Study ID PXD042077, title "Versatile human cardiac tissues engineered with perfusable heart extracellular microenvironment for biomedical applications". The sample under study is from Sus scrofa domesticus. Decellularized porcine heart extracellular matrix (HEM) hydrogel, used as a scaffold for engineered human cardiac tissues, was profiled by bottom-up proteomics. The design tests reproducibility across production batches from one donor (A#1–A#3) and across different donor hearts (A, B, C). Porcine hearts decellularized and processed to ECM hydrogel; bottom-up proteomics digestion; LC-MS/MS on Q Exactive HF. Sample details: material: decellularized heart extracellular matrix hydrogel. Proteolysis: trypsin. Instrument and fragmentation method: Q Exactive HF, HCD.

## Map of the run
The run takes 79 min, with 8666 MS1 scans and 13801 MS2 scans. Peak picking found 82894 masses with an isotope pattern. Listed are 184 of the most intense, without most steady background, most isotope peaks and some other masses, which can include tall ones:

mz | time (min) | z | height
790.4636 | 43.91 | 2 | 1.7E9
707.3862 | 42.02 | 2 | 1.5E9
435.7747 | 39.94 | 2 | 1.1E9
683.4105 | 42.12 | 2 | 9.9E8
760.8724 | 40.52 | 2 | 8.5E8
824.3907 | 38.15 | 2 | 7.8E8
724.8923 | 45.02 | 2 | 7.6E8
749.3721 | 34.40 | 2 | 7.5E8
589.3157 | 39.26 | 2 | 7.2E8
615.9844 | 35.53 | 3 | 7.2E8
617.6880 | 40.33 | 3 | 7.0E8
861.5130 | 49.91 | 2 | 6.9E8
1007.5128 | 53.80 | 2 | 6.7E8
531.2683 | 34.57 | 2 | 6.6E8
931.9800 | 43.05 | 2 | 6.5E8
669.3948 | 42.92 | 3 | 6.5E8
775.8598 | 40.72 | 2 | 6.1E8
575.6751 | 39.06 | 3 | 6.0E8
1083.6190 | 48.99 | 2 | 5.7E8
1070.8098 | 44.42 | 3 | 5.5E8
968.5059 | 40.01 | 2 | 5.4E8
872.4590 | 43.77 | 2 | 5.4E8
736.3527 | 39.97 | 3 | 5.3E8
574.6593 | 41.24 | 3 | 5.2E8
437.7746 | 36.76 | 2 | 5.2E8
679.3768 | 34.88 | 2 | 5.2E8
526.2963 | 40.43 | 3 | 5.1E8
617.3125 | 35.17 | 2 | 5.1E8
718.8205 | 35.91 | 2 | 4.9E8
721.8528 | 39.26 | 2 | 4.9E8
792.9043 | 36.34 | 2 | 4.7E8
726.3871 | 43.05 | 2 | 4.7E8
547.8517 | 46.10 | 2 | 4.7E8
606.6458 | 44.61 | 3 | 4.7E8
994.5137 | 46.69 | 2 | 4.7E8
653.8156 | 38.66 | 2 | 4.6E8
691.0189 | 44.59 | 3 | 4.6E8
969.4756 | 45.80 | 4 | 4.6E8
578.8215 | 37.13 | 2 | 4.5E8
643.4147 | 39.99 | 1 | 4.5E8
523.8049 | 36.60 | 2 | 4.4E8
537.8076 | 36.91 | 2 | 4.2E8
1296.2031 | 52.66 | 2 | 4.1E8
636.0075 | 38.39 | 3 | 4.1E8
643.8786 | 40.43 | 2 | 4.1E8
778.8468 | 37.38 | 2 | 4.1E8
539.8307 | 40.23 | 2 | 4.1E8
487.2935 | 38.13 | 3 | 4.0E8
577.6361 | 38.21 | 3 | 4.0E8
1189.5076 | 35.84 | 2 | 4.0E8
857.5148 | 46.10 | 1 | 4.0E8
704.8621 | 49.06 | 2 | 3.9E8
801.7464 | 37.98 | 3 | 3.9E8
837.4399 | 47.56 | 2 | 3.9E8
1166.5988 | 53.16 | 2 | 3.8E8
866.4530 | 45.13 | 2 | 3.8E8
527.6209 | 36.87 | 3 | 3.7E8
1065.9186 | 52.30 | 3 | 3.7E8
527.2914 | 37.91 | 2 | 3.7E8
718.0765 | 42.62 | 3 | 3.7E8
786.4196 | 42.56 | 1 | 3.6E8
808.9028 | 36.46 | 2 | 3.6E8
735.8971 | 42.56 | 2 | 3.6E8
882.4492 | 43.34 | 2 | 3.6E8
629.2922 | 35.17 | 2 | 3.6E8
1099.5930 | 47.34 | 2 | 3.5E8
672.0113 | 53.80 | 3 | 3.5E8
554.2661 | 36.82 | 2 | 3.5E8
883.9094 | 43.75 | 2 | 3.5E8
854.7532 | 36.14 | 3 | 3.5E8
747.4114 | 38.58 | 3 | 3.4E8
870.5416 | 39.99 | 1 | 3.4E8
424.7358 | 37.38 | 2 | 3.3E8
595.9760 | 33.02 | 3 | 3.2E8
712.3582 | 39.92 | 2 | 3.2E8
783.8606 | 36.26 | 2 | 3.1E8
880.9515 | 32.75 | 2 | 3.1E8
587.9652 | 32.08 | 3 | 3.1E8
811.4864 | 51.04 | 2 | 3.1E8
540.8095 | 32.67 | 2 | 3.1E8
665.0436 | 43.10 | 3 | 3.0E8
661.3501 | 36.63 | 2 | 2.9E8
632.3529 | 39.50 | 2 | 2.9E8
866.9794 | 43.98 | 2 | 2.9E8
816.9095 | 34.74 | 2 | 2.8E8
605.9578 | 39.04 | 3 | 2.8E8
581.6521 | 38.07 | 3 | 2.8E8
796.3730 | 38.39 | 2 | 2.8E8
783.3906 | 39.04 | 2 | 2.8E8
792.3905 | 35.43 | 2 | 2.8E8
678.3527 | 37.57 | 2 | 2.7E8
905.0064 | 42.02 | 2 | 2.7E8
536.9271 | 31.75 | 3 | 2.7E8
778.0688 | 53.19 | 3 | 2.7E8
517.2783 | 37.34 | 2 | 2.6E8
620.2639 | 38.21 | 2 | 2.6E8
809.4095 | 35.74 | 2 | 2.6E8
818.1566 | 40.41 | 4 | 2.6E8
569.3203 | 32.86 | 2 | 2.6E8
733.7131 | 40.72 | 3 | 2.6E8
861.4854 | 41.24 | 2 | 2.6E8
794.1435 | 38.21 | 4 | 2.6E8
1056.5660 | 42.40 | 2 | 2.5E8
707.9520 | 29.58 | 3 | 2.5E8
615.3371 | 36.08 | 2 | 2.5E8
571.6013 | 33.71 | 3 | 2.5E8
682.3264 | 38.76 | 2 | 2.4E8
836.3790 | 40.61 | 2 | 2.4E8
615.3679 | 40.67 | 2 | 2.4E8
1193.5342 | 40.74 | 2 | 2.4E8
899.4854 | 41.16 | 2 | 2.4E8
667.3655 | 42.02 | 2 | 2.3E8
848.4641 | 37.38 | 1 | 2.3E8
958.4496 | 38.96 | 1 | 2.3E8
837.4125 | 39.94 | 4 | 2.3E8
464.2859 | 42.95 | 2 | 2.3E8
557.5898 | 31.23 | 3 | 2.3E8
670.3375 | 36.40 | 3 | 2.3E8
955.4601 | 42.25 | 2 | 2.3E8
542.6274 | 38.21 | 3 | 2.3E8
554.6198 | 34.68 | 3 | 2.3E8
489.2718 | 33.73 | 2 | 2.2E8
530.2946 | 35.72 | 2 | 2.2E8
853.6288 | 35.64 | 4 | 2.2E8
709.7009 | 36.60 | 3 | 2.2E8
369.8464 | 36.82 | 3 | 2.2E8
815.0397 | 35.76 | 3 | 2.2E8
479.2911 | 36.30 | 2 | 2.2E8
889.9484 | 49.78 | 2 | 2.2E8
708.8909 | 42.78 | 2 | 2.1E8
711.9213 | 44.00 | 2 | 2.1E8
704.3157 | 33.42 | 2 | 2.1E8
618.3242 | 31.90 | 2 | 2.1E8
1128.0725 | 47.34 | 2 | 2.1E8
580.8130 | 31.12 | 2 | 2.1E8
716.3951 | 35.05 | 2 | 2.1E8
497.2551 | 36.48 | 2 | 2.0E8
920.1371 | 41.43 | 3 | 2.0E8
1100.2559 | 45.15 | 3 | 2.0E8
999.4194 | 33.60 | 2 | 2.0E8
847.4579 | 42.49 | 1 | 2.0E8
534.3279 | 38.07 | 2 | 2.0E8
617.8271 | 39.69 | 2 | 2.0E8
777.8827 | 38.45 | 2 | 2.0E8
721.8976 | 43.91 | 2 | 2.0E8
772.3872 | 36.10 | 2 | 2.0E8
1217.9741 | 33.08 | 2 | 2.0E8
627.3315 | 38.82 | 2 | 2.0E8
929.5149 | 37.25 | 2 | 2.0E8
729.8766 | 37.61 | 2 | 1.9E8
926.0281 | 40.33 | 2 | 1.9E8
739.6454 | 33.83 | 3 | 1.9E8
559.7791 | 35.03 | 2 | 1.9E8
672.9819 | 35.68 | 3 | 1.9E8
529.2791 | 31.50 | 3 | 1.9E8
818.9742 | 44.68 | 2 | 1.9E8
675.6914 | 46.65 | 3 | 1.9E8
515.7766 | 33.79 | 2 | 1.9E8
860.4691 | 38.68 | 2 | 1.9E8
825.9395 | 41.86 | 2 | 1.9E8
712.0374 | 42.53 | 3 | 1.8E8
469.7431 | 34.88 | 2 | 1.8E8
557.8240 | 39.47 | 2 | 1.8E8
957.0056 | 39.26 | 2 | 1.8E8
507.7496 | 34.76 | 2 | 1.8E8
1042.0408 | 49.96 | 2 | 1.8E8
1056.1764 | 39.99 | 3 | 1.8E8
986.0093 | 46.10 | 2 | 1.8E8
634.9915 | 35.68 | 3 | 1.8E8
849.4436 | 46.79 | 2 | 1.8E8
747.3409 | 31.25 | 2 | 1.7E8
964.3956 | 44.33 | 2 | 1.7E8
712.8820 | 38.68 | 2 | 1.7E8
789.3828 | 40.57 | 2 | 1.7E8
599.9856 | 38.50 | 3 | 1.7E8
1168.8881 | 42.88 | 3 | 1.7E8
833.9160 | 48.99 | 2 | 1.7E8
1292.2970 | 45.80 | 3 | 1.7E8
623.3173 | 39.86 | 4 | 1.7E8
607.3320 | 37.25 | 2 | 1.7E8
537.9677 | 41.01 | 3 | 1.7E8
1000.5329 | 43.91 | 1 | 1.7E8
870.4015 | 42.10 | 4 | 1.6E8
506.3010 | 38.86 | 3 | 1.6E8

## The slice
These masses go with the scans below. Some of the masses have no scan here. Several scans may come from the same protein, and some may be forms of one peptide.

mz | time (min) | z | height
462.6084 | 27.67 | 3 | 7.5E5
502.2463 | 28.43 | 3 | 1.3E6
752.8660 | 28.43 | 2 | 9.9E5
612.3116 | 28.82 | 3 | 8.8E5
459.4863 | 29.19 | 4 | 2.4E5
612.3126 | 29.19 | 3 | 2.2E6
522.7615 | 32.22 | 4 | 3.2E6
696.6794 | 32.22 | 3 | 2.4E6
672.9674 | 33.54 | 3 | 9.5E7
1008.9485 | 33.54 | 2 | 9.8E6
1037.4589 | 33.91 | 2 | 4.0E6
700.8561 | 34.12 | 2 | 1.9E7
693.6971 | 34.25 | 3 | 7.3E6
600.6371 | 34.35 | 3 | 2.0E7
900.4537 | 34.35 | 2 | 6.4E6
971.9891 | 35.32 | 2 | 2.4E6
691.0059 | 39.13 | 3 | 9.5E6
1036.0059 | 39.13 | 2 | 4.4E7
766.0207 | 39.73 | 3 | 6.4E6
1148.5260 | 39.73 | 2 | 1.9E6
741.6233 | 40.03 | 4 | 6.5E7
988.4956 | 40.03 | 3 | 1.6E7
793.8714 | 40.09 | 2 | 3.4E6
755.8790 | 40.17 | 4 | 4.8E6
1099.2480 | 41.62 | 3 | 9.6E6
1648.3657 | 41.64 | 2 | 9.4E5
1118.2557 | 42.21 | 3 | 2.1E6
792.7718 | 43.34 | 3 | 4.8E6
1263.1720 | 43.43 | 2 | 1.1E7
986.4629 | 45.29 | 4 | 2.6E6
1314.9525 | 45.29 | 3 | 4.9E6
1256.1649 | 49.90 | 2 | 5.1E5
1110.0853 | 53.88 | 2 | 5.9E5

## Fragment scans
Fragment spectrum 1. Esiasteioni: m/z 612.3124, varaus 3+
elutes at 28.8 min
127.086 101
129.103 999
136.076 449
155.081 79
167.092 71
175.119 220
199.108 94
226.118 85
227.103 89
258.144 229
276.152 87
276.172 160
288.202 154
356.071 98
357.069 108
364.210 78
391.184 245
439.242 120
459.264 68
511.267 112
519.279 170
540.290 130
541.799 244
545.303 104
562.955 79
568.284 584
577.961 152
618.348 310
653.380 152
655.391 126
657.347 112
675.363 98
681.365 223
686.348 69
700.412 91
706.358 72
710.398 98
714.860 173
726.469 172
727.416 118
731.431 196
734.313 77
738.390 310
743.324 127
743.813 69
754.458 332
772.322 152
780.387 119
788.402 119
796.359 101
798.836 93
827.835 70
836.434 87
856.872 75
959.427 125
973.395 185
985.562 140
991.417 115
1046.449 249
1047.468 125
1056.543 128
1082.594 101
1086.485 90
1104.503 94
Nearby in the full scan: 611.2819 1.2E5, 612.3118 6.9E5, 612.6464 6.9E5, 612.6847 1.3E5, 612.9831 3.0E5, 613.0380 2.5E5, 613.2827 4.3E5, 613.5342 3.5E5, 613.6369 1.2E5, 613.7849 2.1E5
Candidate sequences:
  YGTDH(cam)TSATLIVKDEK | very weak, 30%
  (cam)-YGTDHTSATLIVKDEK | very weak, 5%
The site of the modification is ambiguous.
Interpreted peaks for the first candidate:
  129.103 y1-H2O
  136.076 imm(Y)
  258.144 y2-H2O
  391.184 y3
  519.279 y4
  618.348 y5
  731.431 y6
  780.387 b14++
  836.434 y15++
  973.395 b9-H2O
  991.417 b9
  1086.485 b10-H2O
  1104.503 b10

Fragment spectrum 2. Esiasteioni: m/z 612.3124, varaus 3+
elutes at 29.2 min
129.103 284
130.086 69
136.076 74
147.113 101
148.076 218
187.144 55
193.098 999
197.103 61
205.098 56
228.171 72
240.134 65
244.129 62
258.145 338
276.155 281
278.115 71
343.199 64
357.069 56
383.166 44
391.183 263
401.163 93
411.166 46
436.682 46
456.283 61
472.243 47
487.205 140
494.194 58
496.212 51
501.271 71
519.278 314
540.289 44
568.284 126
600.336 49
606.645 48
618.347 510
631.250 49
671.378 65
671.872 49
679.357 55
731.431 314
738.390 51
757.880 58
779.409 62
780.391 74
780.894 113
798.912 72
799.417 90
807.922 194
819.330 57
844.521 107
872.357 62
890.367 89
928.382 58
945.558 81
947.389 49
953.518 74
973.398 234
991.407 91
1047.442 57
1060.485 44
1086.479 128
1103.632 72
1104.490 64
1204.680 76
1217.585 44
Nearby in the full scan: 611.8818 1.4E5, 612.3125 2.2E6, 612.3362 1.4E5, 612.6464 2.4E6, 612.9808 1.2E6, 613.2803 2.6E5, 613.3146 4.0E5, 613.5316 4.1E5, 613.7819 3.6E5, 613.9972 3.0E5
Candidate sequences:
  (cam)-YGTDHTSATLIVKDEK | strong, 85%
Interpreted peaks:
  129.103 y1-H2O
  130.086 y1-NH3
  136.076 imm(Y)
  147.113 y1
  193.098 a1
  228.171 VK internal
  244.129 KD internal
  258.145 y2-H2O
  276.155 y2
  278.115 b2
  343.199 VKD internal
  391.183 y3
  401.163 b7-H2O++
  436.682 b8-H2O++
  456.283 IVKD internal
  472.243 VKDE internal
  487.205 b9-H2O++
  494.194 b4
  496.212 b9++
  501.271 y4-H2O
  519.278 y4
  600.336 y5-H2O
  606.645 p-NH3+++
  618.347 y5
  631.250 b5
  671.378 y12++
  731.431 y6
  779.409 y14++
  780.391 b14++
  780.894 b14++ 13C
  798.912 y15-H2O++
  799.417 y15-NH3++
  807.922 y15++
  819.330 b7
  844.521 y7
  872.357 b8-H2O
  890.367 b8
  945.558 y8
  973.398 b9-H2O
  991.407 b9
  1086.479 b10-H2O
  1103.632 y10
  1104.490 b10
  1204.680 y11
  1217.585 b11

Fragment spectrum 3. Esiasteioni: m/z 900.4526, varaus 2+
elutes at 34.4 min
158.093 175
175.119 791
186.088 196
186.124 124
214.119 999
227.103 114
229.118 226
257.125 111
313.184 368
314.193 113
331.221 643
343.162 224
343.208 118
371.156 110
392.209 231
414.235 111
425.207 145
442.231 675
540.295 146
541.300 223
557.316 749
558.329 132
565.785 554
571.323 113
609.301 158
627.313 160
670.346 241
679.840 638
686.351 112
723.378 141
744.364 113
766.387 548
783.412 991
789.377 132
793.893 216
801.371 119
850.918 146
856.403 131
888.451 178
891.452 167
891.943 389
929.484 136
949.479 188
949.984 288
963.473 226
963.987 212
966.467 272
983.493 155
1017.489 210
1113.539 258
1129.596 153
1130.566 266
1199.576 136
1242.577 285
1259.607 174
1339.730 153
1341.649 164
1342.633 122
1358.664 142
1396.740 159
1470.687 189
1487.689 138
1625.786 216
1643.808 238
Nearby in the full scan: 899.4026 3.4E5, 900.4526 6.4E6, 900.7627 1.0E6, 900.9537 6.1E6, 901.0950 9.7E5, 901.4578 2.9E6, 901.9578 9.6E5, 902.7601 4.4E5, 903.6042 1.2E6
Candidate sequences:
  VNVEVEFAEPEPERR | very strong, 99%
Interpreted peaks:
  158.093 y1-NH3
  175.119 y1
  186.124 a2
  214.119 b2
  227.103 EP internal
  229.118 VE internal
  313.184 b3
  314.193 y2-NH3
  331.221 y2
  343.162 NVE internal
  414.235 a4
  425.207 b4-NH3
  442.231 b4
  540.295 y4-NH3
  541.300 b5
  557.316 y4
  565.785 y9++
  609.301 PEPER internal
  670.346 b6
  679.840 y11++
  744.364 y12++
  766.387 y6-NH3
  783.412 y6
  793.893 y13++
  850.918 y14++
  888.451 b8
  891.452 p-H2O++
  891.943 p-NH3++
  966.467 y8-NH3
  983.493 y8
  1017.489 b9
  1113.539 y9-NH3
  1130.566 y9
  1242.577 y10-NH3
  1259.607 y10
  1341.649 y11-NH3
  1358.664 y11
  1470.687 y12-NH3
  1625.786 b14

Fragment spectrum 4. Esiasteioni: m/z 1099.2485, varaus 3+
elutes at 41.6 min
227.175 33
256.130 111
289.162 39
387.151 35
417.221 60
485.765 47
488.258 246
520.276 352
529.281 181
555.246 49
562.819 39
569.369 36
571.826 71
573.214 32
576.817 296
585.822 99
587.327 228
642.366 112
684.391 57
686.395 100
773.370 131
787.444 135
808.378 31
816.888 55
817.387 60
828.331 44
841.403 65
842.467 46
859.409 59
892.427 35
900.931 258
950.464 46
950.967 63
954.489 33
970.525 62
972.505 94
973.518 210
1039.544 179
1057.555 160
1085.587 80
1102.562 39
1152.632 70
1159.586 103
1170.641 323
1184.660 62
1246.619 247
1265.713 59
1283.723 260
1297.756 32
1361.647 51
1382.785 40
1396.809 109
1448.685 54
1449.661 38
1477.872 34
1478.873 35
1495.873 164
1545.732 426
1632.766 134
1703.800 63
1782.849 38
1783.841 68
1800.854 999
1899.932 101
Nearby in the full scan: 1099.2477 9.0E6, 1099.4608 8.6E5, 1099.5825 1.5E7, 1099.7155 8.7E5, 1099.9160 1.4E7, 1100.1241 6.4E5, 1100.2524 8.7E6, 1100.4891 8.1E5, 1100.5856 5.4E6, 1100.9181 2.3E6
Candidate sequences:
  VVIKEDGTQSLIIVPASPSDSGEWTVVAQNR | very strong, 99%
Interpreted peaks:
  227.175 LI internal
  256.130 PAS internal
  289.162 y2
  387.151 SPSD internal
  417.221 y3
  485.765 b9++
  488.258 y4
  520.276 b10-H2O++
  529.281 b10++
  555.246 PASPSD internal
  569.369 b5
  573.214 PSDSGE internal
  576.817 b11-H2O++
  585.822 b11++
  587.327 y5
  642.366 b12++
  684.391 b6
  686.395 y6
  773.370 y14++
  787.444 y7
  808.378 y15-NH3++
  816.888 y15++
  817.387 y15++ 13C
  842.467 b8
  900.931 y17++
  950.464 y18++
  950.967 y18++ 13C
  970.525 b9
  973.518 y8
  1039.544 b10-H2O
  1057.555 b10
  1102.562 y9
  1152.632 b11-H2O
  1159.586 y10
  1170.641 b11
  1246.619 y11
  1265.713 b12-H2O
  1283.723 b12
  1361.647 y12
  1396.809 b13
  1448.685 y13
  1477.872 b14-H2O
  1478.873 b14-H2O 13C
  1495.873 b14
  1545.732 y14
  1632.766 y15
  1703.800 y16
  1782.849 y17-H2O
  1783.841 y17-NH3
  1800.854 y17
  1899.932 y18

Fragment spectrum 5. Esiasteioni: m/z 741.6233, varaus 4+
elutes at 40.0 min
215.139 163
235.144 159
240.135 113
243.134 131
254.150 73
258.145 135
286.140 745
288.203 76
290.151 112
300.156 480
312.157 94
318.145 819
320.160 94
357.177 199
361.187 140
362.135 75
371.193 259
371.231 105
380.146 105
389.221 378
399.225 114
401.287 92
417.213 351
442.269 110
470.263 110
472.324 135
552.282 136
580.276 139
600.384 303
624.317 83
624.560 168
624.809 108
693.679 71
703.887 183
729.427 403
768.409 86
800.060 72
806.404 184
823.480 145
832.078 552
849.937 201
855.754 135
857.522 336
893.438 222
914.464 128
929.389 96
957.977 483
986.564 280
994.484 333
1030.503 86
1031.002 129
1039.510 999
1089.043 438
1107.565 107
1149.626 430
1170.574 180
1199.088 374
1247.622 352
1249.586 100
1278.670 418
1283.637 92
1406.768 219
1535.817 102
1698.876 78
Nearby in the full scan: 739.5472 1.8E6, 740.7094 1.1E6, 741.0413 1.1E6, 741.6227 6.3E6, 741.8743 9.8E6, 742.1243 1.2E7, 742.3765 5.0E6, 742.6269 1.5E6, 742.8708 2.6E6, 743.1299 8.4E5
Candidate sequences:
  VGEIAPGYVYSEYEKEYEKEQALIR | very strong, 99%
Interpreted peaks:
  215.139 EI-CO internal
  243.134 EI internal
  258.145 a3
  286.140 b3
  288.203 y2
  300.156 GEI internal
  318.145 PGY internal
  320.160 GYV internal
  362.135 YSE-H2O internal
  371.193 GEIA internal
  371.231 a4
  380.146 YSE internal
  399.225 b4
  401.287 y3
  417.213 PGYV internal
  442.269 a5
  470.263 b5
  472.324 y4
  580.276 PGYVY internal
  600.384 y5
  703.887 y11++
  729.427 y6
  768.409 y12++
  832.078 y20+++
  849.937 y13++
  855.754 y21+++
  857.522 y7
  914.464 y14++
  957.977 y15++
  986.564 y8
  1030.503 y16-H2O++
  1031.002 y16-NH3++
  1039.510 y16++
  1089.043 y17++
  1149.626 y9
  1170.574 y18++
  1199.088 y19++
  1247.622 y20++
  1278.670 y10
  1406.768 y11
  1535.817 y12
  1698.876 y13

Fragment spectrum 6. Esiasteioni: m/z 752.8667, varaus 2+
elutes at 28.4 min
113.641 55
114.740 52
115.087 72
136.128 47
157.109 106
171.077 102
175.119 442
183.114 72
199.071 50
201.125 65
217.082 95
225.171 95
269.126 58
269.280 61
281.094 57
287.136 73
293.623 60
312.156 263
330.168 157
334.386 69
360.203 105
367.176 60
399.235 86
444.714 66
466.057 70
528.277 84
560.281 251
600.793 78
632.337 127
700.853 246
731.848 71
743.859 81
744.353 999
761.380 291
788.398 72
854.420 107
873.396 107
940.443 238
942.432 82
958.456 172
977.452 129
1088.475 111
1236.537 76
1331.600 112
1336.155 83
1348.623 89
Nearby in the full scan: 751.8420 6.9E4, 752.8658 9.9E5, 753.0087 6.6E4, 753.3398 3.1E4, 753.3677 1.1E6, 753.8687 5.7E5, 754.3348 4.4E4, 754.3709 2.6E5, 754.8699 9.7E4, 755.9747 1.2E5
Candidate sequences:
  RLEETDESQLER | very strong, 99%
Interpreted peaks:
  157.109 y1-H2O
  175.119 y1
  199.071 TD-H2O internal
  217.082 TD internal
  287.136 y2-NH3
  399.235 b3
  528.277 b4
  632.337 y5
  743.859 p-H2O++
  744.353 b6
  761.380 y6
  873.396 b7
  977.452 y8
  1331.600 y11-NH3
  1348.623 y11

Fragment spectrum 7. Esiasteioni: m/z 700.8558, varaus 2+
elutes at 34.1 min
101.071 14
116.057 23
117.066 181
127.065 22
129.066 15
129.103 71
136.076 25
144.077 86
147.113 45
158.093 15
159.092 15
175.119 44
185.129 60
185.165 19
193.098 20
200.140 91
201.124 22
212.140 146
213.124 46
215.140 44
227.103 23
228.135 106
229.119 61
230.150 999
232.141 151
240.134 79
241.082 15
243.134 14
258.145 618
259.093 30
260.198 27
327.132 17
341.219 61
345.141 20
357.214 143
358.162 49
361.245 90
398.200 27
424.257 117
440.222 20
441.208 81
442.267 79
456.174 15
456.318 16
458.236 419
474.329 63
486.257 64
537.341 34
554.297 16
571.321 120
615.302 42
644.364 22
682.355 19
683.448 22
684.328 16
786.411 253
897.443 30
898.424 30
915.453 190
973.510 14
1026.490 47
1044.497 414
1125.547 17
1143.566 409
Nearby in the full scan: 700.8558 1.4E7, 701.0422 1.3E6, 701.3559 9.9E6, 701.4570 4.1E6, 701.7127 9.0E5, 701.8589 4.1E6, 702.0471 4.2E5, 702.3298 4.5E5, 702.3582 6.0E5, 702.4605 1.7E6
Candidate sequences:
  (cam)-SLVEESQLPEGR | moderate, 70%
Interpreted peaks:
  101.071 imm(Q)
  117.066 a1
  158.093 y1-NH3
  175.119 y1
  201.124 VE-CO internal
  227.103 PE internal
  229.119 VE internal
  230.150 a2
  232.141 y2
  240.134 b2-H2O
  241.082 EE-H2O internal
  258.145 b2
  259.093 EE internal
  327.132 ESQ-H2O internal
  345.141 ESQ internal
  357.214 b3
  358.162 VEE internal
  440.222 y4-H2O
  441.208 y4-NH3
  458.236 y4
  486.257 b4
  554.297 y5-NH3
  571.321 y5
  615.302 b5
  682.355 y6-NH3
  786.411 y7
  897.443 y8-H2O
  898.424 y8-NH3
  915.453 y8
  1026.490 y9-H2O
  1044.497 y9
  1125.547 y10-H2O
  1143.566 y10

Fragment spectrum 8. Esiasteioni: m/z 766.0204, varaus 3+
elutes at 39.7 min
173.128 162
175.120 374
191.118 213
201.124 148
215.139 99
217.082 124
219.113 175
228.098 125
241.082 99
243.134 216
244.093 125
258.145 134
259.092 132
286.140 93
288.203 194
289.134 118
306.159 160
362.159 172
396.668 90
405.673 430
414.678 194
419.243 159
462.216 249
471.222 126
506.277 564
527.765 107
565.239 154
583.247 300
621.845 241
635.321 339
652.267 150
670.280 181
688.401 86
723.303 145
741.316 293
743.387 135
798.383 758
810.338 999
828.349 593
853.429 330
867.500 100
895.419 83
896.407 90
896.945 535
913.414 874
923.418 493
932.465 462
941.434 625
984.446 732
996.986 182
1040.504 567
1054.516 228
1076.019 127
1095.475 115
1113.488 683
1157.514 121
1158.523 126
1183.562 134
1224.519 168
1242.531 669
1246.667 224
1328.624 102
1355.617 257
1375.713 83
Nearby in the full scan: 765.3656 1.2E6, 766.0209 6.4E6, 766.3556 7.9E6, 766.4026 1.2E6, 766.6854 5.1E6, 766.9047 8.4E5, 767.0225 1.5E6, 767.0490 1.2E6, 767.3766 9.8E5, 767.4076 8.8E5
Candidate sequences:
  HGETSASASLLEEADYESLMR | very strong, 99%
Interpreted peaks:
  173.128 SL-CO internal
  175.120 y1
  201.124 SL internal
  215.139 LE-CO internal
  217.082 ES internal
  241.082 EE-H2O internal
  243.134 LE internal
  259.092 EE internal
  289.134 y2-NH3
  306.159 y2
  362.159 b8-H2O++
  405.673 b9-H2O++
  414.678 b9++
  419.243 y3
  462.216 b10-H2O++
  471.222 b10++
  506.277 y4
  527.765 b11++
  565.239 b6-H2O
  583.247 b6
  635.321 y5
  652.267 b7-H2O
  670.280 b7
  723.303 b8-H2O
  741.316 b8
  798.383 y6
  810.338 b9-H2O
  828.349 b9
  913.414 y7
  923.418 b10-H2O
  941.434 b10
  984.446 y8
  1054.516 b11
  1095.475 y9-H2O
  1113.488 y9
  1183.562 b12
  1224.519 y10-H2O
  1242.531 y10
  1355.617 y11

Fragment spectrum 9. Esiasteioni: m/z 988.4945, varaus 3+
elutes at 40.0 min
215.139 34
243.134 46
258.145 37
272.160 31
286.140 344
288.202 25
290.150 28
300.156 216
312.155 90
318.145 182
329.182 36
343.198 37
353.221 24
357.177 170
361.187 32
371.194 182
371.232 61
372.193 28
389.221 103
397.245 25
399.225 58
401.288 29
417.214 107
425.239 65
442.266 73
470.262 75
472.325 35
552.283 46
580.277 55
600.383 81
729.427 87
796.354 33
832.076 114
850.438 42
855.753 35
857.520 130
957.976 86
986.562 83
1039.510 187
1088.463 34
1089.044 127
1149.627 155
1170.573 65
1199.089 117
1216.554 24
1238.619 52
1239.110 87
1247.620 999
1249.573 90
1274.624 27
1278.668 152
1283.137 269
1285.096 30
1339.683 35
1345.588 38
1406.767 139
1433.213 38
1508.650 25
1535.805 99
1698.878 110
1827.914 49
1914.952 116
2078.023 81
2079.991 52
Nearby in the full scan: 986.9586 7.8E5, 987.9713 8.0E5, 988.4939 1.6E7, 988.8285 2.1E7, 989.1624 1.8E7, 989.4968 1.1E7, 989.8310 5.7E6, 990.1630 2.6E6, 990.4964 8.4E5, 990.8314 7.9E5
The same neutral mass as scan 5, in a different charge state and at about the same time. Shared peaks include scan 5's y12, y13, y15++, y16++, y17++, y18++, y19++ and y20++.
Candidate sequences:
  VGEIAPGYVYSEYEKEYEKEQALIR | very strong, 99%
Interpreted peaks:
  215.139 EI-CO internal
  243.134 EI internal
  258.145 a3
  286.140 b3
  288.202 y2
  300.156 GEI internal
  318.145 PGY internal
  371.194 GEIA internal
  371.232 a4
  399.225 b4
  401.288 y3
  417.214 PGYV internal
  442.266 a5
  470.262 b5
  472.325 y4
  580.277 PGYVY internal
  600.383 y5
  729.427 y6
  857.520 y7
  957.976 y15++
  986.562 y8
  1039.510 y16++
  1089.044 y17++
  1149.627 y9
  1170.573 y18++
  1199.089 y19++
  1238.619 y20-H2O++
  1239.110 y20-NH3++
  1247.620 y20++
  1274.624 y21-NH3++
  1278.668 y10
  1283.137 y21++
  1339.683 y22++
  1406.767 y11
  1535.805 y12
  1698.878 y13
  1827.914 y14
  1914.952 y15
  2078.023 y16

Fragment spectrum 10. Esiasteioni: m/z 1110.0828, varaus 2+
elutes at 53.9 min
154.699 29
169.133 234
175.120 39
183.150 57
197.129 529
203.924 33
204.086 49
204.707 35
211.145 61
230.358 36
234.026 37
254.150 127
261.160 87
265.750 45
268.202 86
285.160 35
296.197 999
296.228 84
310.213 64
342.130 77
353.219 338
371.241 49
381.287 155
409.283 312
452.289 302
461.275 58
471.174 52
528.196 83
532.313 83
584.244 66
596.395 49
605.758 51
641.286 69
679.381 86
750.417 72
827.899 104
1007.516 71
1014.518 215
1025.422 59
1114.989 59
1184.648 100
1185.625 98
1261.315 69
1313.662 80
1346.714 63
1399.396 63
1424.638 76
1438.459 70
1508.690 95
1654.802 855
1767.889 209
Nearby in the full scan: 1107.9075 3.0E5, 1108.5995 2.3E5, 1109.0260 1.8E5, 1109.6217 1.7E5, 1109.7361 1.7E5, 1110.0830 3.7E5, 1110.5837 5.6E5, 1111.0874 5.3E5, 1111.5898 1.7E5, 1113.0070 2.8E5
Candidate sequences:
  (carb)-IPVVLPEDEGIYTAFASNIK | moderate, 80%
Interpreted peaks:
  254.150 b2
  296.197 PVV internal
  310.213 VLP internal
  342.130 PED internal
  353.219 b3
  409.283 PVVL internal
  452.289 b4
  461.275 y4
  471.174 PEDE internal
  528.196 PEDEG internal
  532.313 y5
  679.381 y6
  750.417 y7
  827.899 y15++
  1014.518 y9
  1184.648 y11
  1313.662 y12
  1654.802 y15
  1767.889 y16

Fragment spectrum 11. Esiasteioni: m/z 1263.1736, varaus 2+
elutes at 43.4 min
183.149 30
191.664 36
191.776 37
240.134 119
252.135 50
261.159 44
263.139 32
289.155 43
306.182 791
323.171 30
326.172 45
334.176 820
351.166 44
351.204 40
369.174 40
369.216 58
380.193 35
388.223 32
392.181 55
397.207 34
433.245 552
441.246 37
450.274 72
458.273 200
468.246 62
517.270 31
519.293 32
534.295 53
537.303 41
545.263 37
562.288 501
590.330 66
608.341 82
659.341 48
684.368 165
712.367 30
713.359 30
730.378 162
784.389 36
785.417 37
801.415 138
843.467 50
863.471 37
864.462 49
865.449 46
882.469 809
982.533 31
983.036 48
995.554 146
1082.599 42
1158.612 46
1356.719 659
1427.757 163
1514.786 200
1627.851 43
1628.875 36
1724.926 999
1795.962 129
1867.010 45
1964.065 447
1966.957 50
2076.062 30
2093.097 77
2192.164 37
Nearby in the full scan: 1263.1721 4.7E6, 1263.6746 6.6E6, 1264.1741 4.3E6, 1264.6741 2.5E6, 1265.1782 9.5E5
Candidate sequences:
  (cam)-LYVEPAAPLSAPTYIPTPEPVSR | moderate, 70%
Interpreted peaks:
  240.134 PAA internal
  263.139 YV internal
  306.182 a2
  326.172 VEP internal
  334.176 b2
  369.174 EPAA internal
  369.216 APLS internal
  392.181 YVE internal
  397.207 VEPA internal
  433.245 b3
  441.246 y4-NH3
  450.274 PAAPL internal
  458.273 y4
  534.295 a4
  537.303 PAAPLS internal
  562.288 b4
  659.341 b5
  684.368 y6
  712.367 b6-H2O
  730.378 b6
  785.417 y7
  801.415 b7
  864.462 y8-H2O
  865.449 y8-NH3
  882.469 y8
  982.533 y19++
  983.036 y19++ 13C
  995.554 y9
  1158.612 y10
  1356.719 y12
  1427.757 y13
  1514.786 y14
  1724.926 y16
  1795.962 y17
  1867.010 y18
  1964.065 y19
  2076.062 y20-NH3
  2093.097 y20
  2192.164 y21

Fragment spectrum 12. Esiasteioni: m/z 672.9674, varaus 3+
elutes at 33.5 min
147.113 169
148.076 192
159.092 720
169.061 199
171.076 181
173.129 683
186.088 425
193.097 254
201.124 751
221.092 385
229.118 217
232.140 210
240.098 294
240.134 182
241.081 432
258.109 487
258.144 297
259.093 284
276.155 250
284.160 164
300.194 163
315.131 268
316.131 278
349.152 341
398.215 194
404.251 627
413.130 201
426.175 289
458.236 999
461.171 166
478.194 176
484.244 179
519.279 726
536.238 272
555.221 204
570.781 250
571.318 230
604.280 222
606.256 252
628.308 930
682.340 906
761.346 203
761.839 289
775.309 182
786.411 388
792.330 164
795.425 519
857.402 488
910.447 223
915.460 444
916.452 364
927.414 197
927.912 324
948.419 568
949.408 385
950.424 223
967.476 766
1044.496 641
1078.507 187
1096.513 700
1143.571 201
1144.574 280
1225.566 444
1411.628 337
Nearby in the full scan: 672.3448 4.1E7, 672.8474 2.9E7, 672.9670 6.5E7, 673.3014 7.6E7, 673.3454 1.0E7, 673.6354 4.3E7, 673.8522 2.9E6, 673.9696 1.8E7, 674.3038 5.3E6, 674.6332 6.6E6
Candidate sequences:
  YGQEQWEEGDLYDKEK | very strong, 99%
Interpreted peaks:
  147.113 y1
  159.092 imm(W)
  186.088 GQ internal
  193.097 a2
  221.092 b2
  229.118 DL internal
  240.098 QE-H2O internal
  241.081 EE-H2O internal
  258.109 QE internal
  258.144 y2-H2O
  259.093 EE internal
  276.155 y2
  315.131 GQE internal
  316.131 WE internal
  349.152 b3
  398.215 y6++
  404.251 y3
  461.171 b4-NH3
  478.194 b4
  484.244 y8++
  519.279 y4
  536.238 YDKE internal
  604.280 y10-H2O++
  606.256 b5
  682.340 y5
  761.346 y12-H2O++
  761.839 y12-NH3++
  775.309 b6-NH3
  792.330 b6
  795.425 y6
  910.447 y7
  927.414 y15++
  927.912 y15++ 13C
  967.476 y8
  1078.507 y9-H2O
  1096.513 y9
  1225.566 y10
  1411.628 y11
Probably co-isolated: SLVEESQLPEGR (2+, m/z 672.35): b2 201.124, y2 232.140, b3 300.194, y4 458.236, y5 571.318, y7 786.411, y8 915.460, y9 1044.496, y10 1143.571

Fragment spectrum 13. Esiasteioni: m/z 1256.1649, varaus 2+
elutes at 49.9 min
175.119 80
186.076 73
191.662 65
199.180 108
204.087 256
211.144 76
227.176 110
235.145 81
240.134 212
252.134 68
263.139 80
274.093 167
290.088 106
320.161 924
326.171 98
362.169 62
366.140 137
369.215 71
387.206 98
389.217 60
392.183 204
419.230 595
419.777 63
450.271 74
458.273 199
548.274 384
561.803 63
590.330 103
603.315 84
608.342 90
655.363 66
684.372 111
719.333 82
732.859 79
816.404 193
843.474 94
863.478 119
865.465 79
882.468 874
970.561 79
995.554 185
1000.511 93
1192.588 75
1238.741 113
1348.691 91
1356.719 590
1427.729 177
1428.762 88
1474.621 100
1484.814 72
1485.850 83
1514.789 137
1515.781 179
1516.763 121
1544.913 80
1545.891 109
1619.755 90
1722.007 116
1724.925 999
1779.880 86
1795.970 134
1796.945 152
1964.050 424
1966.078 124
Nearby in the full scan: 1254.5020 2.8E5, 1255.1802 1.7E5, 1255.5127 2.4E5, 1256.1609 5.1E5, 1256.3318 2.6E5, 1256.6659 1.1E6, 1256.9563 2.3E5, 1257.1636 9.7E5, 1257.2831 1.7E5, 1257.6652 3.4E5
Candidate sequences:
  (carb)-LYVEPAAPLSAPTYIPTPEPVSR | strong, 90%
Interpreted peaks:
  175.119 y1
  211.144 PL internal
  235.145 YV-CO internal
  240.134 PAA internal
  263.139 YV internal
  320.161 b2
  326.171 VEP internal
  362.169 PTY internal
  369.215 APLS internal
  392.183 YVE internal
  419.230 b3
  450.271 PAAPL internal
  458.273 y4
  548.274 b4
  684.372 y6
  882.468 y8
  995.554 y9
  1356.719 y12
  1514.789 y14
  1515.781 y14 13C
  1516.763 b14
  1724.925 y16
  1795.970 y17
  1964.050 y19

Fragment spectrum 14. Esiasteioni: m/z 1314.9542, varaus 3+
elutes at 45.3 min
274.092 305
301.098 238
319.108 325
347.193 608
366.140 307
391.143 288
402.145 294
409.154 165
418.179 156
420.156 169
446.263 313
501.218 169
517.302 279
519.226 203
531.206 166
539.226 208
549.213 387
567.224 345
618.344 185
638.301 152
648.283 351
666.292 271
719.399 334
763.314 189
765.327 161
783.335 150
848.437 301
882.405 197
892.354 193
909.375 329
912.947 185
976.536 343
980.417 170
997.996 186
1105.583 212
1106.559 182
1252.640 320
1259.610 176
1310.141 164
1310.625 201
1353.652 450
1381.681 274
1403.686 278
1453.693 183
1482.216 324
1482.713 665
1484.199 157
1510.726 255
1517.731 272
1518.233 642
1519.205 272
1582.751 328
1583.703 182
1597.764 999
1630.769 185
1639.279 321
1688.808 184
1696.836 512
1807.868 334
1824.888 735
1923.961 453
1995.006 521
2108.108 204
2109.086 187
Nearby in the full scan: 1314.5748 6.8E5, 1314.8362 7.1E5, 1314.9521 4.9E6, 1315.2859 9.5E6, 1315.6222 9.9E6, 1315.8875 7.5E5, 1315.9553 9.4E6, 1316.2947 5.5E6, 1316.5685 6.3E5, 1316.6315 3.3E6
Candidate sequences:
  FTC(cam)SAVNEAGTVSTSC(cam)YLAVQVSEEFEKETTAVAEK | very strong, 99%
Interpreted peaks:
  301.098 C(cam)SA-H2O internal
  319.108 C(cam)SA internal
  347.193 y3
  391.143 b3-H2O
  409.154 b3
  418.179 C(cam)SAV internal
  420.156 TC(cam)SA internal
  446.263 y4
  517.302 y5
  539.226 a5
  549.213 b5-H2O
  567.224 b5
  618.344 y6
  638.301 a6
  648.283 b6-H2O
  666.292 b6
  719.399 y7
  763.314 b7-NH3
  848.437 y8
  892.354 b8-NH3
  909.375 b8
  912.947 y16++
  976.536 y9
  980.417 b9
  997.996 y18++
  1105.583 y10
  1252.640 y11
  1259.610 y22++
  1310.141 y23++
  1353.652 y24++
  1381.681 y12
  1453.693 y26++
  1482.216 y27++
  1482.713 y27++ 13C
  1510.726 y13
  1517.731 y28++
  1518.233 y28++ 13C
  1597.764 y14
  1630.769 y30-NH3++
  1639.279 y30++
  1688.808 y31++
  1696.836 y15
  1807.868 y16-NH3
  1824.888 y16
  1923.961 y17
  1995.006 y18
  2108.108 y19

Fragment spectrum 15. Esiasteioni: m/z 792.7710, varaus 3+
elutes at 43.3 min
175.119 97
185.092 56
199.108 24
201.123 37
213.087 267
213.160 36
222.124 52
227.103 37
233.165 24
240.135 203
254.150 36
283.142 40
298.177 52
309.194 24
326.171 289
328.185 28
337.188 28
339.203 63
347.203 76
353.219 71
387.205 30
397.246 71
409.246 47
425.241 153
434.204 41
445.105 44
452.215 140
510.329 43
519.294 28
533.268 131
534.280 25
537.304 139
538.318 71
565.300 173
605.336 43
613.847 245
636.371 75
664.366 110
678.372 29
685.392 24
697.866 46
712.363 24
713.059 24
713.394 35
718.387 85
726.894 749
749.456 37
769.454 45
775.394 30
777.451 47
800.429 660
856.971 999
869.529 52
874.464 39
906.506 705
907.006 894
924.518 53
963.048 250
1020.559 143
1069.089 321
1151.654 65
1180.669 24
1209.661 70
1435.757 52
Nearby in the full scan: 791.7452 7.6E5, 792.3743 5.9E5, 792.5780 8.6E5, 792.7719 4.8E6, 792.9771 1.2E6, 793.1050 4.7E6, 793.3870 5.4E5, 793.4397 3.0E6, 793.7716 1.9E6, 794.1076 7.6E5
Candidate sequences:
  (pyro)-QKPDIVLFPEPVRVLEGETAR | very strong, 99%
Interpreted peaks:
  175.119 y1
  185.092 PD-CO internal
  199.108 PE-CO internal
  213.087 PD internal
  213.160 IV internal
  222.124 b2-H2O
  227.103 PE internal
  240.135 b2
  309.194 a3
  326.171 PDI internal
  328.185 DIV internal
  337.188 b3
  347.203 y3
  425.241 PDIV internal
  434.204 b4-H2O
  452.215 b4
  533.268 y5
  537.304 a5
  565.300 b5
  605.336 y11-NH3++
  613.847 y11++
  636.371 a6
  664.366 b6
  678.372 y12++
  685.392 PDIVLF internal
  713.059 y19+++
  713.394 y19+++ 13C
  718.387 y13-NH3++
  726.894 y13++
  749.456 a7
  775.394 y7
  777.451 b7
  800.429 y14++
  856.971 y15++
  874.464 y8
  906.506 y16++
  907.006 y16++ 13C
  924.518 b8
  963.048 y17++
  1020.559 y18++
  1069.089 y19++
  1209.661 y11-NH3
  1435.757 y13-NH3

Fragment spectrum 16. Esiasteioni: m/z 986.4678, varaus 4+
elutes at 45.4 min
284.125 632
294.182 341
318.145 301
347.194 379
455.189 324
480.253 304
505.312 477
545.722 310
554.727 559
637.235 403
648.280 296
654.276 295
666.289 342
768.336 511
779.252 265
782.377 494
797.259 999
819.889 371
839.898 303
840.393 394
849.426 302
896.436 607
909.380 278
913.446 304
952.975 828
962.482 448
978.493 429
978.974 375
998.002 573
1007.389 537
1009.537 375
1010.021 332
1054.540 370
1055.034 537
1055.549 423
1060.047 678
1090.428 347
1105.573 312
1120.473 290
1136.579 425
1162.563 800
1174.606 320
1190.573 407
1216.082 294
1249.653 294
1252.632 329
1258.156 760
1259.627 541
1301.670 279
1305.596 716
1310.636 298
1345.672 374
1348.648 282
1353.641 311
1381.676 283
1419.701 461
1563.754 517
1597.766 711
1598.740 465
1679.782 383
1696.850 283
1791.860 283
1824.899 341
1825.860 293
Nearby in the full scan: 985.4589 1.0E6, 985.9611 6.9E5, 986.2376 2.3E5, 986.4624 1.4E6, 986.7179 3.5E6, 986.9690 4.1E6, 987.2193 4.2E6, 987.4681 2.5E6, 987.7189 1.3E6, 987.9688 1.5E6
Same neutral mass as scan 14, at another charge and at about the same time. The peaks in common include that scan's y11, y12, y14, y15, y16, y18++, y22++ and y24++.
Candidate sequences:
  FTC(cam)SAVNEAGTVSTSC(cam)YLAVQVSEEFEKETTAVAEK | strong, 90%
Interpreted peaks:
  347.194 y3
  480.253 y9-NH3++
  648.280 b6-H2O
  666.289 b6
  839.898 y15-H2O++
  840.393 y15-NH3++
  909.380 b8
  962.482 y17++
  998.002 y18++
  1054.540 y19++
  1055.034 y19++ 13C
  1105.573 y10
  1120.473 b11-H2O
  1216.082 y21++
  1252.632 y11
  1259.627 y22++
  1353.641 y24++
  1381.676 y12
  1597.766 y14
  1679.782 y15-NH3
  1696.850 y15
  1824.899 y16
  1825.860 b34-NH3++
Probably co-isolated: C(cam)PDYTC(cam)PITFSSPADITILLDGSASVGSHNFDTTKR (4+, m/z 986.72): y4 505.312, b6 797.259, y10 1162.563, y13 1419.701, y15 1563.754, y17 1791.860

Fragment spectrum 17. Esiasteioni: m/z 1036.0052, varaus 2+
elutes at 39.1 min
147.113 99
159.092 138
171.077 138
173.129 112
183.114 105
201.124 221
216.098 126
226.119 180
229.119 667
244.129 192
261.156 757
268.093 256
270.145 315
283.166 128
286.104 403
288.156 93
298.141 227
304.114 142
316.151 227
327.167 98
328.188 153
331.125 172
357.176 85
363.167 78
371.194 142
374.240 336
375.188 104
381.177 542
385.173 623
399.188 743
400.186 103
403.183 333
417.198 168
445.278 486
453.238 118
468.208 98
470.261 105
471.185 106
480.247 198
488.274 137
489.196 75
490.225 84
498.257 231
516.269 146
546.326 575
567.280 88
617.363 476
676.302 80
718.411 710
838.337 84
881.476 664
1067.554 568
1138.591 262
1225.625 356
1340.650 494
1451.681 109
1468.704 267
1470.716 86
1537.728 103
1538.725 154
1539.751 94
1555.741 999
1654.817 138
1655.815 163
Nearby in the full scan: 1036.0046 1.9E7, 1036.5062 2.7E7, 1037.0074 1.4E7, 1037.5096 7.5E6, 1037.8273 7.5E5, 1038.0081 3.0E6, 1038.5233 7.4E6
Candidate sequences:
  IDSTVSQDSAWYTATAINK | very strong, 99%
Interpreted peaks:
  147.113 y1
  159.092 imm(W)
  201.124 a2
  216.098 SQ internal
  229.119 b2
  244.129 y2-NH3
  261.156 y2
  286.104 DST-H2O internal
  288.156 a3
  298.141 b3-H2O
  304.114 DST internal
  316.151 b3
  331.125 SQD internal
  374.240 y3
  375.188 STVS internal
  399.188 b4-H2O
  403.183 DSTV internal
  417.198 b4
  445.278 y4
  488.274 a5
  498.257 b5-H2O
  516.269 b5
  546.326 y5
  617.363 y6
  718.411 y7
  881.476 y8
  1067.554 y9
  1138.591 y10
  1225.625 y11
  1340.650 y12
  1451.681 y13-NH3
  1468.704 y13
  1537.728 y14-H2O
  1538.725 y14-NH3
  1555.741 y14
  1654.817 y15
  1655.815 y15 13C

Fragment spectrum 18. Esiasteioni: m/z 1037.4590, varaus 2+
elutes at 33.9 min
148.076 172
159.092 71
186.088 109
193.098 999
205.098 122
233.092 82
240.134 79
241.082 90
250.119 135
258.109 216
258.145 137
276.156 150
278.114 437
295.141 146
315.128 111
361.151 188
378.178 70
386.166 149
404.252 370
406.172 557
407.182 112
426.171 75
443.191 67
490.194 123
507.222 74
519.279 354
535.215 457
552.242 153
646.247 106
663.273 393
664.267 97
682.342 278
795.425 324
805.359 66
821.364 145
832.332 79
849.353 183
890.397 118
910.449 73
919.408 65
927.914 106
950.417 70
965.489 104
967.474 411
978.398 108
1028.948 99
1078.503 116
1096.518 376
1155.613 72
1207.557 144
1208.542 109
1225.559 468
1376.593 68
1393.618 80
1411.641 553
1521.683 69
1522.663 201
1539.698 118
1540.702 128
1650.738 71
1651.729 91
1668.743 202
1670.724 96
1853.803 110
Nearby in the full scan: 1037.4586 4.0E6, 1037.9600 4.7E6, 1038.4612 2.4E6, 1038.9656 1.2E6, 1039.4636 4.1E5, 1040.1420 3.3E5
Compared with scan 12, this peptide measures about 57.02 Da heavier. The peaks in common include that scan's y4, y5, y6, y7, y8, y9, y10 and y11. Moved by the same mass: scan 12's b2 to 278.114, b3 to 406.172, b4 to 535.215, b5 to 663.273, b6 to 849.353.
Candidate sequences:
  (cam)-YGQEQWEEGDLYDKEK | moderate, 75%
Interpreted peaks:
  159.092 imm(W)
  186.088 GQ internal
  193.098 a1
  250.119 a2
  258.109 QE internal
  258.145 y2-H2O
  276.156 y2
  278.114 b2
  315.128 GQE internal
  378.178 a3
  386.166 QEQ internal
  404.252 y3
  406.172 b3
  443.191 GQEQ internal
  507.222 a4
  519.279 y4
  535.215 b4
  646.247 b5-NH3
  663.273 b5
  682.342 y5
  795.425 y6
  821.364 a6
  832.332 b6-NH3
  849.353 b6
  890.397 y14-NH3++
  910.449 y7
  967.474 y8
  978.398 b7
  1028.948 p-NH3++
  1078.503 y9-H2O
  1096.518 y9
  1207.557 y10-H2O
  1208.542 y10-NH3
  1225.559 y10
  1393.618 y11-H2O
  1411.641 y11
  1521.683 y12-H2O
  1522.663 y12-NH3
  1539.698 y12
  1540.702 y12 13C
  1650.738 y13-H2O
  1651.729 y13-NH3
  1668.743 y13

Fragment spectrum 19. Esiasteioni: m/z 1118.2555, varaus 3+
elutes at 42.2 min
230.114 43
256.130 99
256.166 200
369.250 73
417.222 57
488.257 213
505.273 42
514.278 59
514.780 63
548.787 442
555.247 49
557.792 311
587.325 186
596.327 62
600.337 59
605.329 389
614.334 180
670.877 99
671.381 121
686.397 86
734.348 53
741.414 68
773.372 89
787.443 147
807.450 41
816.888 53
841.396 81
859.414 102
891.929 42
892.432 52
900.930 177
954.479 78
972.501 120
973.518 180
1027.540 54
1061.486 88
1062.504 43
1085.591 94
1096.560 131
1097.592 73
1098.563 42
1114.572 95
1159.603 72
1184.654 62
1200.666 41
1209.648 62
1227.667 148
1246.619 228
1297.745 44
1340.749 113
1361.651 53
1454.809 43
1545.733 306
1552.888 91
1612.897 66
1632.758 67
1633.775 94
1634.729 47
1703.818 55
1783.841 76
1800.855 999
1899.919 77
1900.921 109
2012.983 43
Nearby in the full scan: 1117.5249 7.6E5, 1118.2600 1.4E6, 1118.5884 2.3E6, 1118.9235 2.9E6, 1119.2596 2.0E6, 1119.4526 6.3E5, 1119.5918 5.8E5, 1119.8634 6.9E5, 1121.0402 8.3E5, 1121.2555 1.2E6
Compared with scan 4, this peptide measures about 57.02 Da heavier. The peaks in common include that scan's y14, y14++, y15, y15++, y16, y17, y17++ and y18. Shifted by that mass, divided by the ion's charge: scan 4's b6 to 741.414, b9 to 1027.540, b9++ to 514.278, b10 to 1114.572, b10++ to 557.792.
Candidate sequences:
  (cam)-VVIKEDGTQSLIIVPASPSDSGEWTVVAQNR | moderate, 70%
Interpreted peaks:
  230.114 TQ internal
  256.130 PAS internal
  256.166 b2
  369.250 b3
  417.222 y3
  488.257 y4
  505.273 b9-H2O++
  514.278 b9++
  514.780 b9++ 13C
  548.787 b10-H2O++
  557.792 b10++
  587.325 y5
  605.329 b11-H2O++
  614.334 b11++
  670.877 b12++
  671.381 b12++ 13C
  686.397 y6
  741.414 b6
  773.372 y14++
  787.443 y7
  816.888 y15++
  891.929 y17-H2O++
  892.432 y17-NH3++
  900.930 y17++
  973.518 y8
  1027.540 b9
  1096.560 b10-H2O
  1097.592 b21++
  1114.572 b10
  1159.603 y10
  1209.648 b11-H2O
  1227.667 b11
  1246.619 y11
  1340.749 b12
  1361.651 y12
  1545.733 y14
  1552.888 b14
  1632.758 y15
  1633.775 y15 13C
  1703.818 y16
  1783.841 y17-NH3
  1800.855 y17
  1899.919 y18
  1900.921 y18 13C
  2012.983 y19

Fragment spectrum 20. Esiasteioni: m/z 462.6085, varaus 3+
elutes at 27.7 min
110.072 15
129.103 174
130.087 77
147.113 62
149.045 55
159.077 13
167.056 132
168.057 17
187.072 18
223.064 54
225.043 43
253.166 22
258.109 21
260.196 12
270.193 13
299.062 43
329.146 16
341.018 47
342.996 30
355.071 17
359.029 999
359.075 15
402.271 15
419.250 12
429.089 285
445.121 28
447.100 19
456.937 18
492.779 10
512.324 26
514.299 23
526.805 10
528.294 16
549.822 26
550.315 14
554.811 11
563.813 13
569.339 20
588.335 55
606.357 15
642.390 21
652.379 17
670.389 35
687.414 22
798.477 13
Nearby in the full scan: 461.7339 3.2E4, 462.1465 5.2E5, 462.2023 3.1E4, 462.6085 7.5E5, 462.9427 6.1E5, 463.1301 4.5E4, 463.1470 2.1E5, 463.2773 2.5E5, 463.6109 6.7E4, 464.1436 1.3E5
Candidate sequences:
  IRIEGTKGEAALK | very strong, 99%
Interpreted peaks:
  129.103 y1-H2O
  130.087 y1-NH3
  147.113 y1
  253.166 b2-NH3
  260.196 y2
  270.193 b2
  402.271 y4
  419.250 b8-H2O++
  456.937 p-NH3+++
  492.779 b9++
  512.324 b4
  528.294 b10++
  554.811 b11-H2O++
  563.813 b11++
  569.339 b5
  588.335 y6
  642.390 a6
  652.379 b6-H2O
  670.389 b6
  798.477 b7

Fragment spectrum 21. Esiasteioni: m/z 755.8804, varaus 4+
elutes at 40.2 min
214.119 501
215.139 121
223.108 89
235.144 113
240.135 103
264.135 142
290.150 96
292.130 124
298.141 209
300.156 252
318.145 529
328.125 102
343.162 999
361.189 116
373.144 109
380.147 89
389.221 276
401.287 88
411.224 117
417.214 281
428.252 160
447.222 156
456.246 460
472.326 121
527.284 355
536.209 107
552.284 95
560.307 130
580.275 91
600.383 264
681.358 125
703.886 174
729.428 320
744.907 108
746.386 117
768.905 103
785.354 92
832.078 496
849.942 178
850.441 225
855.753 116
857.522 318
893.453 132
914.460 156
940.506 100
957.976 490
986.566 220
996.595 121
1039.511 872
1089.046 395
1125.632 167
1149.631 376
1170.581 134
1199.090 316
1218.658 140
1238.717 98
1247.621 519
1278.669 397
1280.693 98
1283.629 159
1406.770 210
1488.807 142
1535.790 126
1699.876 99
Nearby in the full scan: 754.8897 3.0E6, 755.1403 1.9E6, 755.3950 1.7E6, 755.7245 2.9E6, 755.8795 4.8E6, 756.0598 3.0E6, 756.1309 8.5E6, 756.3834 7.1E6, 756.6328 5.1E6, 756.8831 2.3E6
Relative to scan 5, this peptide measures about 57.03 Da heavier. Shared peaks include that scan's y15++, y16++, y17++, y18++, y19++, y20++, y20+++ and y21+++. Moved by the same mass: scan 5's b3 to 343.162, b4 to 456.246, b5 to 527.284.
Candidate sequences:
  (cam)-VGEIAPGYVYSEYEKEYEKEQALIR | moderate, 70%
Interpreted peaks:
  214.119 b2
  300.156 GEI internal
  318.145 PGY internal
  343.162 b3
  380.147 YSE internal
  401.287 y3
  411.224 EIAP internal
  417.214 PGYV internal
  428.252 a4
  456.246 b4
  472.326 y4
  527.284 b5
  580.275 PGYVY internal
  600.383 y5
  681.358 b7
  703.886 y11++
  729.428 y6
  832.078 y20+++
  849.942 y13++
  850.441 y13++ 13C
  855.753 y21+++
  857.522 y7
  893.453 y22+++
  914.460 y14++
  957.976 y15++
  986.566 y8
  1039.511 y16++
  1089.046 y17++
  1149.631 y9
  1170.581 y18++
  1199.090 y19++
  1247.621 y20++
  1278.669 y10
  1406.770 y11

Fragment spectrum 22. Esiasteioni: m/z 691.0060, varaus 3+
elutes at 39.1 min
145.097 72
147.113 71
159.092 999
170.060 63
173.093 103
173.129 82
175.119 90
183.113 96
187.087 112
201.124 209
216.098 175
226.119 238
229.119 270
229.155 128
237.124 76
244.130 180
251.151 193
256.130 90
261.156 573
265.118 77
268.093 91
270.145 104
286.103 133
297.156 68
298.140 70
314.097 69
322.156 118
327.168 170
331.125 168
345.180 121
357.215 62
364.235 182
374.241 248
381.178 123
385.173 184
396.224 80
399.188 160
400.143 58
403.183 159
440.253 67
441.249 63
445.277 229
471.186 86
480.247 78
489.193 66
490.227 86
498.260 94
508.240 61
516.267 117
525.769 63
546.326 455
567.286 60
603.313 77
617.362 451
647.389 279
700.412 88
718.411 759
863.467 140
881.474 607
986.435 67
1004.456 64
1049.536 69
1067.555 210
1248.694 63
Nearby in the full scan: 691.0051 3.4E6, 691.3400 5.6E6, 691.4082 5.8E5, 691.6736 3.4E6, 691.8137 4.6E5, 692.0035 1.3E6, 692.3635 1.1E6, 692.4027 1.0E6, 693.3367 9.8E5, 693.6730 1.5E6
The same neutral mass as scan 17, in a different charge state and at about the same time. Shared peaks include scan 17's y2, y3, y4, y5, y6, y7, y8 and y9.
Candidate sequences:
  IDSTVSQDSAWYTATAINK | very strong, 99%
Interpreted peaks:
  145.097 TA-CO internal
  147.113 y1
  159.092 imm(W)
  173.093 TA internal
  201.124 a2
  216.098 SQ internal
  229.119 b2
  237.124 YT-CO internal
  244.130 y2-NH3
  261.156 y2
  265.118 YT internal
  298.140 b3-H2O
  331.125 SQD internal
  345.180 TATA internal
  357.215 y3-NH3
  374.241 y3
  399.188 b4-H2O
  403.183 DSTV internal
  445.277 y4
  498.260 b5-H2O
  516.267 b5
  525.769 y9-NH3++
  546.326 y5
  617.362 y6
  718.411 y7
  863.467 y8-H2O
  881.474 y8
  1004.456 b10
  1049.536 y9-H2O
  1067.555 y9

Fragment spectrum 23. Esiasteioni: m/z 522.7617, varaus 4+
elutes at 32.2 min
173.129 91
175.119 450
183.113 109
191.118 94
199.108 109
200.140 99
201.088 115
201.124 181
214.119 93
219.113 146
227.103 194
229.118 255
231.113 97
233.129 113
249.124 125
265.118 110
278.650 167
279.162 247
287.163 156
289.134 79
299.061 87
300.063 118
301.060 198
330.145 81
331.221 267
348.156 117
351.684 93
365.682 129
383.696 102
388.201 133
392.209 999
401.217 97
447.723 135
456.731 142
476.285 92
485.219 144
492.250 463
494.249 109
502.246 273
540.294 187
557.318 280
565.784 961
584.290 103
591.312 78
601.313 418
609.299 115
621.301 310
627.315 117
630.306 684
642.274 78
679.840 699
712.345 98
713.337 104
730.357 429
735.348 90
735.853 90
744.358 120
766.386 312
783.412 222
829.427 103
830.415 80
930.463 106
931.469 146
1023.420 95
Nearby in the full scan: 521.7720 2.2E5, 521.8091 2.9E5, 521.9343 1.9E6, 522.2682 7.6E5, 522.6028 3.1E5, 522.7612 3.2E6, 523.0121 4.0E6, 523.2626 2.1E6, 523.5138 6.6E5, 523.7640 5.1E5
Relative to scan 3, this peptide measures about 288.13 Da heavier. The peaks in common include scan 3's y1, y2, y4, y6, y9++, y11++ and y12++. Moved by the same mass: scan 3's b2 to 502.246 (b4 here), b3 to 601.313 (b5 here), b4 to 730.357 (b6 here), b5 to 829.427 (b7 here).
Candidate sequences:
  C(cam)KVNVEVEFAEPEPERR | very strong, 99%
Interpreted peaks:
  175.119 y1
  191.118 FA-CO internal
  199.108 EP-CO internal
  201.088 AE internal
  201.124 VE-CO internal
  214.119 VN internal
  219.113 FA internal
  227.103 EP internal
  229.118 VE internal
  279.162 y4++
  289.134 b2
  330.145 EFA-H2O internal
  331.221 y2
  348.156 EFA internal
  365.682 b6++
  383.696 y6-NH3++
  388.201 b3
  392.209 y6++
  447.723 y7-H2O++
  456.731 y7++
  485.219 b4-NH3
  492.250 y8++
  502.246 b4
  540.294 y4-NH3
  557.318 y4
  565.784 y9++
  584.290 b5-NH3
  601.313 b5
  609.299 PEPER internal
  621.301 y10-H2O++
  630.306 y10++
  679.840 y11++
  712.345 b6-H2O
  713.337 b6-NH3
  730.357 b6
  735.853 y12-NH3++
  744.358 y12++
  766.386 y6-NH3
  783.412 y6
  829.427 b7

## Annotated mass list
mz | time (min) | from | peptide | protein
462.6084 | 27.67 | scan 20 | IRIEGTKGEAALK | Titin (A0A8D0P1X1)
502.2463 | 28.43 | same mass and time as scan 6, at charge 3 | RLEETDESQLER | Titin (A0A8D0P1X1)
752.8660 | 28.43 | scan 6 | RLEETDESQLER | Titin (A0A8D0P1X1)
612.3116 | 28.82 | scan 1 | YGTDH(cam)TSATLIVKDEK (only a guess) | Titin (A0A8D0P1X1), if the peptide is right
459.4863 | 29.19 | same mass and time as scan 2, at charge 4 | (cam)-YGTDHTSATLIVKDEK | Titin (A0A8D0P1X1)
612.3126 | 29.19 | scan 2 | (cam)-YGTDHTSATLIVKDEK | Titin (A0A8D0P1X1)
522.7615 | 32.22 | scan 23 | C(cam)KVNVEVEFAEPEPERR | Titin (A0A8D0P1X1)
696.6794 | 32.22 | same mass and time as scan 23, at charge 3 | C(cam)KVNVEVEFAEPEPERR | Titin (A0A8D0P1X1)
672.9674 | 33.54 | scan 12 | YGQEQWEEGDLYDKEK | Titin (A0A8D0P1X1)
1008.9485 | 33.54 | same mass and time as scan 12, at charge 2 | YGQEQWEEGDLYDKEK | Titin (A0A8D0P1X1)
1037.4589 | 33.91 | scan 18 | (cam)-YGQEQWEEGDLYDKEK (uncertain) | Titin (A0A8D0P1X1), if the peptide is right
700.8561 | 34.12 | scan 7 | (cam)-SLVEESQLPEGR (uncertain) | Titin (A0A8D0P1X1), if the peptide is right
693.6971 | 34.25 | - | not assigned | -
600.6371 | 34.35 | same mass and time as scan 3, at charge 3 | VNVEVEFAEPEPERR | Titin (A0A8D0P1X1)
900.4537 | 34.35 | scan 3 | VNVEVEFAEPEPERR | Titin (A0A8D0P1X1)
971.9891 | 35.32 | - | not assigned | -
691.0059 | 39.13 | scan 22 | IDSTVSQDSAWYTATAINK | Titin (A0A8D0P1X1)
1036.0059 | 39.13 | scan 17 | IDSTVSQDSAWYTATAINK | Titin (A0A8D0P1X1)
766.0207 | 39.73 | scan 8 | HGETSASASLLEEADYESLMR | Titin (A0A8D0P1X1)
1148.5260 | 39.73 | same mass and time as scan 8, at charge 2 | HGETSASASLLEEADYESLMR | Titin (A0A8D0P1X1)
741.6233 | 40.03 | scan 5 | VGEIAPGYVYSEYEKEYEKEQALIR | Titin (A0A8D0P1X1)
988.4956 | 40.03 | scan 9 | VGEIAPGYVYSEYEKEYEKEQALIR | Titin (A0A8D0P1X1)
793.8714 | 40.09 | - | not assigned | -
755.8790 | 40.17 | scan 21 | (cam)-VGEIAPGYVYSEYEKEYEKEQALIR (uncertain) | Titin (A0A8D0P1X1), if the peptide is right
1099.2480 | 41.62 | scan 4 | VVIKEDGTQSLIIVPASPSDSGEWTVVAQNR | Titin (A0A8D0P1X1)
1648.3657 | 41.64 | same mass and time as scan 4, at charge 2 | VVIKEDGTQSLIIVPASPSDSGEWTVVAQNR | Titin (A0A8D0P1X1)
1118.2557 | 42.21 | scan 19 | (cam)-VVIKEDGTQSLIIVPASPSDSGEWTVVAQNR (uncertain) | Titin (A0A8D0P1X1), if the peptide is right
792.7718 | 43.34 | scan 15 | (pyro)-QKPDIVLFPEPVRVLEGETAR | Titin (A0A8D0P1X1)
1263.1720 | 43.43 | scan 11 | (cam)-LYVEPAAPLSAPTYIPTPEPVSR (uncertain) | Titin (A0A8D0P1X1), if the peptide is right
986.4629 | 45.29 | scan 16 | FTC(cam)SAVNEAGTVSTSC(cam)YLAVQVSEEFEKETTAVAEK | Titin (A0A8D0P1X1)
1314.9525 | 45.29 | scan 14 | FTC(cam)SAVNEAGTVSTSC(cam)YLAVQVSEEFEKETTAVAEK | Titin (A0A8D0P1X1)
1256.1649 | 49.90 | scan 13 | (carb)-LYVEPAAPLSAPTYIPTPEPVSR | Titin (A0A8D0P1X1)
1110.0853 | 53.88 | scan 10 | (carb)-IPVVLPEDEGIYTAFASNIK (uncertain) | Titin (A0A8D0P1X1), if the peptide is right

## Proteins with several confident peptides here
- Scans 2, 3, 4, 5, 6, 8, 9, 12, 13, 14, 15, 16, 17, 20, 22 and 23: 13 peptides of Titin (A0A8D0P1X1). These scans cover residues 968-1003, 1117-1137, 1157-1181, 1334-1356, 1392-1403, 1455-1485, 1554-1585, 1593-1609, 1634-1649, 1733-1748 and 1789-1809 of its 27034 residues. Scans 1, 7, 10, 11, 18, 19 and 21 may belong here too.